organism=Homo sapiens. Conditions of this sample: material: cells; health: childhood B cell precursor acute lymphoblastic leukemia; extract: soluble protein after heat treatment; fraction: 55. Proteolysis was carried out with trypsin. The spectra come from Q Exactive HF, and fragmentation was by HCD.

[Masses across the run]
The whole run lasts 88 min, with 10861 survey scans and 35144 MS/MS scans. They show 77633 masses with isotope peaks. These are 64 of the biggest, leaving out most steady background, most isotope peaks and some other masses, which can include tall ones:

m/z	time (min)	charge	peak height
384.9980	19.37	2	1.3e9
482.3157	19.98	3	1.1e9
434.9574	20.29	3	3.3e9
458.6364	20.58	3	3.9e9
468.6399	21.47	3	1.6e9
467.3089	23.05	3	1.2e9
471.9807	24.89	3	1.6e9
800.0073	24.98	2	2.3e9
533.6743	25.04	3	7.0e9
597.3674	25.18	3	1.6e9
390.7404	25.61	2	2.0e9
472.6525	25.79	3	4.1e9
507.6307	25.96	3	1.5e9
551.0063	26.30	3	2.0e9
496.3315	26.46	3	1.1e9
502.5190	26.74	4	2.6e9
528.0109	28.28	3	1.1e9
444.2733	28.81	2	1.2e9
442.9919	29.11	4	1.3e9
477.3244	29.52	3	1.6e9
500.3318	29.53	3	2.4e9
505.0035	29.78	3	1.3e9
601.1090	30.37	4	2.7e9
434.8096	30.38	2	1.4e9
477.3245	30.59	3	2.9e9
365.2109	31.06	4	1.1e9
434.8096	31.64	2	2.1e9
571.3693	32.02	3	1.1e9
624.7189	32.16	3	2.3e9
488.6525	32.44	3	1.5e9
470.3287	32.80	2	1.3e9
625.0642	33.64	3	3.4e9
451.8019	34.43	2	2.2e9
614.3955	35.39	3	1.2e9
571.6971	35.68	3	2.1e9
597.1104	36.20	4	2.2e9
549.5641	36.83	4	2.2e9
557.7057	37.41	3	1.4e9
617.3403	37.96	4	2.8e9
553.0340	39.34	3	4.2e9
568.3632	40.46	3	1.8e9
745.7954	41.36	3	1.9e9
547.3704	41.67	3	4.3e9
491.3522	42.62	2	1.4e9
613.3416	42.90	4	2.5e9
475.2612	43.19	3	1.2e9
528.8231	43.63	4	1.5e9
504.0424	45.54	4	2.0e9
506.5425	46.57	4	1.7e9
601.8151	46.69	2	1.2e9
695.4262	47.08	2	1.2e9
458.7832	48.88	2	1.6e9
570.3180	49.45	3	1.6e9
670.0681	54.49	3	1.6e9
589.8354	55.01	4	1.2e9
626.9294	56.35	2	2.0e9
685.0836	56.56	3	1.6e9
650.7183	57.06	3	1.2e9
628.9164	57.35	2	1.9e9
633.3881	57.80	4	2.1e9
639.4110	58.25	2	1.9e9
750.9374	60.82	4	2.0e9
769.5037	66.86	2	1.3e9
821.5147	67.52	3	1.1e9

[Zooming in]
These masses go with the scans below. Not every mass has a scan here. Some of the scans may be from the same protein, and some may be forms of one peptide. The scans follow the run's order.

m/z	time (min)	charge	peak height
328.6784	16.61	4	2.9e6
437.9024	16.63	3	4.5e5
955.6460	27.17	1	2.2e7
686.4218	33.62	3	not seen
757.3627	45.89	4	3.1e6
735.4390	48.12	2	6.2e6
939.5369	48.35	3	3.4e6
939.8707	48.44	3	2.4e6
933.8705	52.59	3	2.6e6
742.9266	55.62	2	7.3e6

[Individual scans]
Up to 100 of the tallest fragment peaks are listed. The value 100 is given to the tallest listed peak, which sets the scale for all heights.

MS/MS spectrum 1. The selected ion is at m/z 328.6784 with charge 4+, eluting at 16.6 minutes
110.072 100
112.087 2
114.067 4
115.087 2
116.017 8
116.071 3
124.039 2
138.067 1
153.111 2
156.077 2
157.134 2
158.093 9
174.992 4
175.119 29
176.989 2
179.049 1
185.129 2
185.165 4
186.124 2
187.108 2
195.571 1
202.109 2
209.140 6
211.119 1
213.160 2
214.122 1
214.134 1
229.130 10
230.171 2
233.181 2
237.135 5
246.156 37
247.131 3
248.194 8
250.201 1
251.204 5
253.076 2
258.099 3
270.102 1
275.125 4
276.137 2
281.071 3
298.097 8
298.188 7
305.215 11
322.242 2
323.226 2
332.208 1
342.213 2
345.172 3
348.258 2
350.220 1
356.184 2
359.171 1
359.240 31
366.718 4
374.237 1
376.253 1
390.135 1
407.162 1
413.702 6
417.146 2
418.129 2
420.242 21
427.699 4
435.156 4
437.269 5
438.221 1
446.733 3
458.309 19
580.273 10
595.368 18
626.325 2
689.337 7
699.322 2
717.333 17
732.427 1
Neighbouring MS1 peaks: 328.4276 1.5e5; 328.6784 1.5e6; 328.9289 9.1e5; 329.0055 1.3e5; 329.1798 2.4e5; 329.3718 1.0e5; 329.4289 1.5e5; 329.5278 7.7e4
Proposed peptides:
* [TMTpro]-N[Deamidated]C[Carbamidomethyl]HHVIAR, firm, 99%
Fragment ions: [(175.119, "y1"), (246.156, "y2"), (359.240, "y3"), (458.309, "y4"), (595.368, "y5"), (298.188, "y5++"), (732.427, "y6"), (366.718, "y6++"), (446.733, "y7++"), (420.242, "b1"), (580.273, "b2"), (717.333, "b3"), (359.171, "b3++"), (427.699, "b4++"), (356.184, "b6+++"), (158.093, "y1-NH3"), (229.130, "y2-NH3"), (342.213, "y3-NH3"), (438.221, "y7-NH3++"), (699.322, "b3-H2O"), (689.337, "a3"), (157.134, "IA-CO internal"), (185.129, "IA internal"), (185.165, "VI-CO internal"), (209.140, "HV-CO internal"), (213.160, "VI internal"), (237.135, "HV internal"), (247.131, "HH-CO internal"), (270.102, "C[Carbamidomethyl]H-CO internal"), (275.125, "HH internal"), (298.097, "C[Carbamidomethyl]H internal"), (350.220, "HVI internal"), (435.156, "C[Carbamidomethyl]HH internal"), (110.072, "immonium H"), (112.087, "immonium R-NH3"), (305.215, "intact tag")]

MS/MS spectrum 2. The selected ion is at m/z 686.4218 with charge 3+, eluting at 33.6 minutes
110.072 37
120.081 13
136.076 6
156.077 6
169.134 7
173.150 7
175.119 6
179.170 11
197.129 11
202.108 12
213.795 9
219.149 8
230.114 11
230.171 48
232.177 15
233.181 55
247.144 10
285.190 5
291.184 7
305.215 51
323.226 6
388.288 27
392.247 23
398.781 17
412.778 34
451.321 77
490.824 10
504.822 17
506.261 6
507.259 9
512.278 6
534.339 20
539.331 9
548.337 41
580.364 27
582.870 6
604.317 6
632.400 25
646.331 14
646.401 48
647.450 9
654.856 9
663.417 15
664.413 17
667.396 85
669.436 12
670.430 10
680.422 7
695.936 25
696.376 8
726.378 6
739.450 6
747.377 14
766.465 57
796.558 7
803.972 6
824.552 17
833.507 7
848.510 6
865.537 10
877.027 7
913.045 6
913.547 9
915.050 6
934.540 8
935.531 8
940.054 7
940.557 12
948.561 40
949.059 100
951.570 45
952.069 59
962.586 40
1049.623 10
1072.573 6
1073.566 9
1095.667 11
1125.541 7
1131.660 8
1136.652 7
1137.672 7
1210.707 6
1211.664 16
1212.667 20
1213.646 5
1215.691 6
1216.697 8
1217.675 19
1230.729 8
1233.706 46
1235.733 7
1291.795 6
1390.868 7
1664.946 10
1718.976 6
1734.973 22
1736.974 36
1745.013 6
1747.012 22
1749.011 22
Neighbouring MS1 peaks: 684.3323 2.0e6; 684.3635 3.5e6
Proposed peptides:
* [TMTpro]-SK[TMTpro]PSSPVVSEK[TMTpro], firm, 99%
Fragment ions: [(451.321, "y1"), (580.364, "y2"), (667.396, "y3"), (766.465, "y4"), (865.537, "y5"), (962.586, "y6"), (1049.623, "y7"), (1136.652, "y8"), (1233.706, "y9"), (833.507, "y10++"), (392.247, "b1"), (824.552, "b2"), (412.778, "b2++"), (504.822, "b4++"), (1095.667, "b5"), (548.337, "b5++"), (1291.795, "b7"), (646.401, "b7++"), (1390.868, "b8"), (695.936, "b8++"), (739.450, "b9++"), (803.972, "b10++"), (848.510, "y5-NH3"), (1215.691, "y9-H2O"), (539.331, "b5-H2O++"), (796.558, "a2"), (680.422, "p-H2O+++"), (305.215, "intact tag"), (1216.697, "y9-H2O isotope")]

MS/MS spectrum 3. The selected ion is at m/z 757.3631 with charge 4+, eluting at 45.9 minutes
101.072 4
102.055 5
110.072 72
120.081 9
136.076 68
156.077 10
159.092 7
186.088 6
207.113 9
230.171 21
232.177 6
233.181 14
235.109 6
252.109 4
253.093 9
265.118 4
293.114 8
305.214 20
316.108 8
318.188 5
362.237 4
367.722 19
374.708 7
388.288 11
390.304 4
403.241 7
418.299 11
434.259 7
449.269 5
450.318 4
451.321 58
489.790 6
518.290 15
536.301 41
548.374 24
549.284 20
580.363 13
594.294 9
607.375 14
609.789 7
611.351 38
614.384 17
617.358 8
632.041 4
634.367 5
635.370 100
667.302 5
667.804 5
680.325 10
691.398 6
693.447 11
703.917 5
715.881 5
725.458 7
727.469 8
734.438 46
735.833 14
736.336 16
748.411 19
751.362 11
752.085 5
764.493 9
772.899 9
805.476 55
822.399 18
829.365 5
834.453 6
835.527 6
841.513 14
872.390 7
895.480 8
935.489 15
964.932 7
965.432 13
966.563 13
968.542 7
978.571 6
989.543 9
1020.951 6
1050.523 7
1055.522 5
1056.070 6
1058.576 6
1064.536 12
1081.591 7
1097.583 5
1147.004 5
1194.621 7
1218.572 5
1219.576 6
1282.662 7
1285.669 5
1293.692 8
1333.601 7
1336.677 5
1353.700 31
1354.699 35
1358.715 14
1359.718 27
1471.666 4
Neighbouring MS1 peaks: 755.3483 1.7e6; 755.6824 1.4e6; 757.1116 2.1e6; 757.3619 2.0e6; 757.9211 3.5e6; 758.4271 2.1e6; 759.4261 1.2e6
Proposed peptides:
* [TMTpro]-GSSVVAYEGQSWHDYC[Carbamidomethyl]FHC[Carbamidomethyl]K[TMTpro] as its M+1 isotope, good, 90%
Fragment ions: [(451.321, "y1"), (611.351, "y2"), (748.411, "y3"), (374.708, "y3++"), (895.480, "y4"), (1218.572, "y6"), (609.789, "y6++"), (1333.601, "y7"), (667.302, "y7++"), (735.833, "y8++"), (872.390, "y10++"), (964.932, "y12++"), (362.237, "b1"), (449.269, "b2"), (536.301, "b3"), (635.370, "b4"), (734.438, "b5"), (805.476, "b6"), (968.542, "b7"), (1097.583, "b8"), (1282.662, "b10"), (518.290, "b3-H2O"), (617.358, "b4-H2O"), (607.375, "a4"), (186.088, "GQ internal"), (207.113, "AY-CO internal"), (235.109, "AY internal"), (253.093, "HD internal"), (265.118, "YE-CO internal"), (293.114, "YE internal"), (101.072, "immonium Q"), (102.055, "immonium E"), (110.072, "immonium H"), (120.081, "immonium F"), (136.076, "immonium Y"), (159.092, "immonium W"), (305.214, "intact tag"), (667.804, "y7++ isotope"), (736.336, "y8++ isotope"), (965.432, "y12++ isotope"), (1219.576, "y6 isotope")]

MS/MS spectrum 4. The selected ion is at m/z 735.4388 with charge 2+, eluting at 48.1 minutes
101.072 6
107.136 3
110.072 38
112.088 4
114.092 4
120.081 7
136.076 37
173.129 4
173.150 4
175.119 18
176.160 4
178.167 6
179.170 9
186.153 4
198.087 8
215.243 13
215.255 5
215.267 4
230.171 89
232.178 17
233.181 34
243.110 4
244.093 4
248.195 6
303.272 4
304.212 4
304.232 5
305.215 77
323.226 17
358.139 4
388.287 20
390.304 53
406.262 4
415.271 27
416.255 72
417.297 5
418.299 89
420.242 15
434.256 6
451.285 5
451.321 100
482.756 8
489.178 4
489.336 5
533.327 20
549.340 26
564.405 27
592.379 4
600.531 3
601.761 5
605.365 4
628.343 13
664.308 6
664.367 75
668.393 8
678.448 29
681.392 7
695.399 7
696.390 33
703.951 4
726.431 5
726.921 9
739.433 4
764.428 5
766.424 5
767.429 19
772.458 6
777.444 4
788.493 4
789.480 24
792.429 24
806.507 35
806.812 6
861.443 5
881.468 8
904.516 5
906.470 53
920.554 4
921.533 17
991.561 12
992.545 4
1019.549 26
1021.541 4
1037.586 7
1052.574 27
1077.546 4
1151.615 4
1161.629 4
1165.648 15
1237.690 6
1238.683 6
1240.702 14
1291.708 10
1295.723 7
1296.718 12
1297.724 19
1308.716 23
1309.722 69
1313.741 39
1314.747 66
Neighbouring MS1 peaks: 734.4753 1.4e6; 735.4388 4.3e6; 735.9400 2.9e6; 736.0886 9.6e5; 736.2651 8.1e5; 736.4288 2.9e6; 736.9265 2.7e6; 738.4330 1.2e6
Proposed peptides:
* [TMTpro]-LMDQNLK[TMTpro], firm, 99%
Fragment ions: [(451.321, "y1"), (564.405, "y2"), (678.448, "y3"), (806.507, "y4"), (921.533, "y5"), (1052.574, "y6"), (418.299, "b1"), (549.340, "b2"), (664.367, "b3"), (792.429, "b4"), (906.470, "b5"), (1019.549, "b6"), (788.493, "y4-H2O"), (789.480, "y4-NH3"), (390.304, "a1"), (764.428, "a4"), (991.561, "a6"), (726.431, "p-H2O++"), (726.921, "p-NH3++"), (358.139, "DQN internal"), (489.178, "MDQN internal"), (101.072, "immonium Q"), (305.215, "intact tag")]

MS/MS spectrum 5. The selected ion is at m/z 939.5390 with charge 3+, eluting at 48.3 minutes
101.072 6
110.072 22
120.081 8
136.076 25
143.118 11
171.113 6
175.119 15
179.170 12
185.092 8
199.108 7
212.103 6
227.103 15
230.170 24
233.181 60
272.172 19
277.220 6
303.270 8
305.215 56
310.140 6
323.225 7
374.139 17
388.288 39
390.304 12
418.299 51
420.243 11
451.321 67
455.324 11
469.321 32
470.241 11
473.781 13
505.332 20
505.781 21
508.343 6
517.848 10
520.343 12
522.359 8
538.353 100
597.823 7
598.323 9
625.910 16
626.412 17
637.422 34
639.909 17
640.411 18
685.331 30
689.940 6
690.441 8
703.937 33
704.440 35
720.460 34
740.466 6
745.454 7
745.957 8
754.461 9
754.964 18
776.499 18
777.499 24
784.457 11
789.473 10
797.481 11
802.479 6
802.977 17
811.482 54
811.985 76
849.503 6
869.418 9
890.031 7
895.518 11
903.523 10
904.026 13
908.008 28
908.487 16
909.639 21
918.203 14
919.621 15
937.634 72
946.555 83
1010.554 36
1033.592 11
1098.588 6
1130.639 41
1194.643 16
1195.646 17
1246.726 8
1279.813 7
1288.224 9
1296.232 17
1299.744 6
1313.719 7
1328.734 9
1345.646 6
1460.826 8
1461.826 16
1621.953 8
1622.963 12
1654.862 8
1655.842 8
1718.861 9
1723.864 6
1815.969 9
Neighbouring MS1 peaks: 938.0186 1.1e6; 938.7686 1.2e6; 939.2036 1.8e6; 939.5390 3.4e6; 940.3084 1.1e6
Proposed peptides:
* [TMTpro]-LSK[TMTpro]PPFQTNPSPEM[Oxidation]VSK[TMTpro] as its M+1 isotope, firm, 99%
Fragment ions: [(451.321, "y1"), (538.353, "y2"), (637.422, "y3"), (784.457, "y4"), (1010.554, "y6"), (505.781, "y6++"), (1194.643, "y8"), (597.823, "y8++"), (418.299, "b1"), (505.332, "b2"), (937.634, "b3"), (469.321, "b3++"), (517.848, "b4++"), (639.909, "b6++"), (703.937, "b7++"), (754.461, "b8++"), (1621.953, "b9"), (811.482, "b9++"), (903.523, "b11++"), (520.343, "y2-H2O"), (720.460, "y4-CH4SO"), (849.503, "y5-CH4SO"), (946.555, "y6-CH4SO"), (473.781, "y6-CH4SO++"), (1033.592, "y7-CH4SO"), (1130.639, "y8-CH4SO"), (919.621, "b3-H2O"), (745.454, "b8-H2O++"), (802.479, "b9-H2O++"), (802.977, "b9-NH3++"), (390.304, "a1"), (909.639, "a3"), (374.139, "PEM[Oxidation] internal"), (470.241, "PPFQ internal"), (685.331, "PPFQTN internal"), (101.072, "immonium Q"), (120.081, "immonium F"), (305.215, "intact tag"), (598.323, "y8++ isotope"), (640.411, "b6++ isotope"), (704.440, "b7++ isotope"), (745.957, "b8-H2O++ isotope"), (754.964, "b8++ isotope"), (811.985, "b9++ isotope"), (904.026, "b11++ isotope"), (1195.646, "y8 isotope"), (1622.963, "b9 isotope")]

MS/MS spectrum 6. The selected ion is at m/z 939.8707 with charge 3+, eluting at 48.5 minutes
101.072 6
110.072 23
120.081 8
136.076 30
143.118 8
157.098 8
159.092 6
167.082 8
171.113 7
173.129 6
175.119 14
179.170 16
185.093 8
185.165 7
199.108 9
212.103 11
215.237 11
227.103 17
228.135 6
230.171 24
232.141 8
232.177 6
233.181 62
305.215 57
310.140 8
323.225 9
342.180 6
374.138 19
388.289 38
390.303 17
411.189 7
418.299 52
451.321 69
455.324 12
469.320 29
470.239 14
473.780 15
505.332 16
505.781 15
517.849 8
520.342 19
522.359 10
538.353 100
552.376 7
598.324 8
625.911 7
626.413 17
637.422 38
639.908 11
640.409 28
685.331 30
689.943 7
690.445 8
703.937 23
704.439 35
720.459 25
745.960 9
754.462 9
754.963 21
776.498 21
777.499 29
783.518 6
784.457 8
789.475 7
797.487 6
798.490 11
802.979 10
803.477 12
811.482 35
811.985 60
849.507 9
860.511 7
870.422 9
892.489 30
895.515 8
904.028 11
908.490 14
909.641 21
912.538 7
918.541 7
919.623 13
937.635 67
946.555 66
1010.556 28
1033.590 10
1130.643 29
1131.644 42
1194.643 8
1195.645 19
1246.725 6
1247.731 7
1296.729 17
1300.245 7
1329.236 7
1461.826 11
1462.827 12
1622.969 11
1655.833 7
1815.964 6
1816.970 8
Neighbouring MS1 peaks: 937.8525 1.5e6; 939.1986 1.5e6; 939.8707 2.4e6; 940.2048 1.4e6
Proposed peptides:
* [TMTpro]-LSK[TMTpro]PPFQTNPSPEM[Oxidation]VSK[TMTpro] as its M+2 isotope, good, 95%
Fragment ions: [(451.321, "y1"), (538.353, "y2"), (637.422, "y3"), (784.457, "y4"), (1010.556, "y6"), (505.781, "y6++"), (1194.643, "y8"), (418.299, "b1"), (505.332, "b2"), (937.635, "b3"), (469.320, "b3++"), (517.849, "b4++"), (639.908, "b6++"), (703.937, "b7++"), (754.462, "b8++"), (811.482, "b9++"), (520.342, "y2-H2O"), (720.459, "y4-CH4SO"), (849.507, "y5-CH4SO"), (946.555, "y6-CH4SO"), (473.780, "y6-CH4SO++"), (1033.590, "y7-CH4SO"), (1130.643, "y8-CH4SO"), (919.623, "b3-H2O"), (390.303, "a1"), (909.641, "a3"), (342.180, "PPF internal"), (374.138, "PEM[Oxidation] internal"), (411.189, "PSPE internal"), (470.239, "PPFQ internal"), (685.331, "PPFQTN internal"), (101.072, "immonium Q"), (120.081, "immonium F"), (305.215, "intact tag"), (640.409, "b6++ isotope"), (704.439, "b7++ isotope"), (754.963, "b8++ isotope"), (811.985, "b9++ isotope"), (1131.644, "y8-CH4SO isotope"), (1195.645, "y8 isotope")]

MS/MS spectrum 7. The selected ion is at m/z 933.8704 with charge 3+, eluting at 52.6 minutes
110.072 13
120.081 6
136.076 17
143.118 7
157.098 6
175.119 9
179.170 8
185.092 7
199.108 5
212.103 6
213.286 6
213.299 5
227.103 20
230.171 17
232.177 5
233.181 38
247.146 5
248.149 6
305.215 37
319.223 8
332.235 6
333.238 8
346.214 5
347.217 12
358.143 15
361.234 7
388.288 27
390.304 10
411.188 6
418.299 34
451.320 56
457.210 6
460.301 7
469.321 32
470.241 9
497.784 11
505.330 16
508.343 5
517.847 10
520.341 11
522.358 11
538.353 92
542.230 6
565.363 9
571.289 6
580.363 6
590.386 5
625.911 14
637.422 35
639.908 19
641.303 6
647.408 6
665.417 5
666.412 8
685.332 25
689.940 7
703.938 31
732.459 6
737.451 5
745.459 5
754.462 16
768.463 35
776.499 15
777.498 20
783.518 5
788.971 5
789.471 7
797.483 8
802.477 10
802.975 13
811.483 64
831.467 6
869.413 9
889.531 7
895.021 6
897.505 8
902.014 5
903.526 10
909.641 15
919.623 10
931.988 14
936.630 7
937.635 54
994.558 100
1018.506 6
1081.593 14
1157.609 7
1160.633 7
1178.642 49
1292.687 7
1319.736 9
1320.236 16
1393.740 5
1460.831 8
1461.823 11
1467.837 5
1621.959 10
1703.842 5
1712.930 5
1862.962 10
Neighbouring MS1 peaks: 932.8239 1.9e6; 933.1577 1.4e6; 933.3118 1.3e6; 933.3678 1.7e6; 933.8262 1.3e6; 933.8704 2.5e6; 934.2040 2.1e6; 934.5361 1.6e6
Proposed peptides:
* [TMTpro]-LSK[TMTpro]PPFQTNPSPEMVSK[TMTpro], firm, 99%
Fragment ions: [(451.320, "y1"), (538.353, "y2"), (637.422, "y3"), (768.463, "y4"), (897.505, "y5"), (994.558, "y6"), (497.784, "y6++"), (1081.593, "y7"), (1178.642, "y8"), (1292.687, "y9"), (1393.740, "y10"), (1862.962, "y14"), (931.988, "y14++"), (418.299, "b1"), (505.330, "b2"), (937.635, "b3"), (469.321, "b3++"), (517.847, "b4++"), (639.908, "b6++"), (703.938, "b7++"), (754.462, "b8++"), (1621.959, "b9"), (811.483, "b9++"), (903.526, "b11++"), (520.341, "y2-H2O"), (1160.633, "y8-H2O"), (919.623, "b3-H2O"), (745.459, "b8-H2O++"), (802.477, "b9-H2O++"), (802.975, "b9-NH3++"), (895.021, "b11-NH3++"), (390.304, "a1"), (909.641, "a3"), (157.098, "PS-CO internal"), (185.092, "PS internal"), (199.108, "PE-CO internal"), (212.103, "NP internal"), (227.103, "PE internal"), (358.143, "PEM internal"), (411.188, "PSPE internal"), (457.210, "PEMV internal"), (470.241, "PPFQ internal"), (542.230, "PSPEM internal"), (571.289, "PPFQT internal"), (685.332, "PPFQTN internal"), (120.081, "immonium F"), (305.215, "intact tag")]

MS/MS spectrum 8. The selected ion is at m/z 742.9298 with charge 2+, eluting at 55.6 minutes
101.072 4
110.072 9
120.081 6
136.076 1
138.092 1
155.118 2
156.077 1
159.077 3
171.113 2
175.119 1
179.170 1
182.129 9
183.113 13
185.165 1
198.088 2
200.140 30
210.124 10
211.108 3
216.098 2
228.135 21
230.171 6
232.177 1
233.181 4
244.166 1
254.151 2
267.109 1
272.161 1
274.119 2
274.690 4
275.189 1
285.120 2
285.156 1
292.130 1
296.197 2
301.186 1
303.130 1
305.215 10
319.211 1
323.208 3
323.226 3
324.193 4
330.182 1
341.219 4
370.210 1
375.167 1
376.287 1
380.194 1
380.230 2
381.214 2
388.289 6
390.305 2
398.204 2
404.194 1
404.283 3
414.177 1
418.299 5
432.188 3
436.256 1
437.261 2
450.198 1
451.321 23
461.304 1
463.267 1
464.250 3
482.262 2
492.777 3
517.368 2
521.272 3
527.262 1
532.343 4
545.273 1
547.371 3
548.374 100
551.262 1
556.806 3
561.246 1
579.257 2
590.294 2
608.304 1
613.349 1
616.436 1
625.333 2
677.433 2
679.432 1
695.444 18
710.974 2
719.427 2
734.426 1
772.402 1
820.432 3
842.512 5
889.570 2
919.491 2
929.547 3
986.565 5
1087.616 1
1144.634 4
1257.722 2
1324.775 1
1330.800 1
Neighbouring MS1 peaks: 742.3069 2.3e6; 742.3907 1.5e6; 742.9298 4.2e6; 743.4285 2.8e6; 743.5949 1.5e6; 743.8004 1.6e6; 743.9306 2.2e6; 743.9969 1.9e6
Proposed peptides:
* QVIGTGSFFPK[TMTpro], firm, 99%
Fragment ions: [(451.321, "y1"), (548.374, "y2"), (695.444, "y3"), (842.512, "y4"), (929.547, "y5"), (986.565, "y6"), (1087.616, "y7"), (1144.634, "y8"), (1257.722, "y9"), (228.135, "b2"), (341.219, "b3"), (677.433, "y3-H2O"), (210.124, "b2-H2O"), (211.108, "b2-NH3"), (323.208, "b3-H2O"), (324.193, "b3-NH3"), (380.230, "b4-H2O"), (381.214, "b4-NH3"), (482.262, "b5-NH3"), (625.333, "b7-H2O"), (772.402, "b8-H2O"), (101.072, "a1"), (200.140, "a2"), (159.077, "GT internal"), (171.113, "IG internal"), (198.088, "GTG-H2O internal"), (216.098, "GTG internal"), (254.151, "IGT-H2O internal"), (272.161, "IGT internal"), (274.119, "GSF-H2O internal"), (292.130, "GSF internal"), (303.130, "GTGS internal"), (120.081, "immonium F"), (305.215, "intact tag")]

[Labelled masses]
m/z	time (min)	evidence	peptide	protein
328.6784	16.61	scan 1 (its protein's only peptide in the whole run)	[TMTpro]-N[Deamidated]C[Carbamidomethyl]HHVIAR	CHURC1 (rests on one peptide)
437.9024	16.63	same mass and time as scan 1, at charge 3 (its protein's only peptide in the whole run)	[TMTpro]-N[Deamidated]C[Carbamidomethyl]HHVIAR	CHURC1 (rests on one peptide)
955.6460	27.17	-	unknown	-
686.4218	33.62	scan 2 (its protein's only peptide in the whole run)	[TMTpro]-SK[TMTpro]PSSPVVSEK[TMTpro]	SASH3 (rests on one peptide)
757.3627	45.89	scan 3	[TMTpro]-GSSVVAYEGQSWHDYC[Carbamidomethyl]FHC[Carbamidomethyl]K[TMTpro] as its M+1 isotope	FHL1 (or a close relative)
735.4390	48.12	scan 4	[TMTpro]-LMDQNLK[TMTpro]	TPM3 (or a close relative)
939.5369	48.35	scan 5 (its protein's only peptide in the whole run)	[TMTpro]-LSK[TMTpro]PPFQTNPSPEM[Oxidation]VSK[TMTpro] as its M+1 isotope	ARID4B (rests on one peptide)
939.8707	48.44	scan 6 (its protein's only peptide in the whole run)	[TMTpro]-LSK[TMTpro]PPFQTNPSPEM[Oxidation]VSK[TMTpro] as its M+2 isotope	ARID4B (rests on one peptide)
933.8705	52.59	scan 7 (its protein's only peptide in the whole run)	[TMTpro]-LSK[TMTpro]PPFQTNPSPEMVSK[TMTpro]	ARID4B (rests on one peptide)
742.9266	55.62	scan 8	QVIGTGSFFPK[TMTpro]	FHL1 (or a close relative)

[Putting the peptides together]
- Scans 3 and 8: 2 peptides of Isoform 1 of Four and a half LIM domains protein 1 (FHL1, Q13642-1). These scans cover residues 134-144 and 234-253 of its 280 residues. Each could also come from a close relative.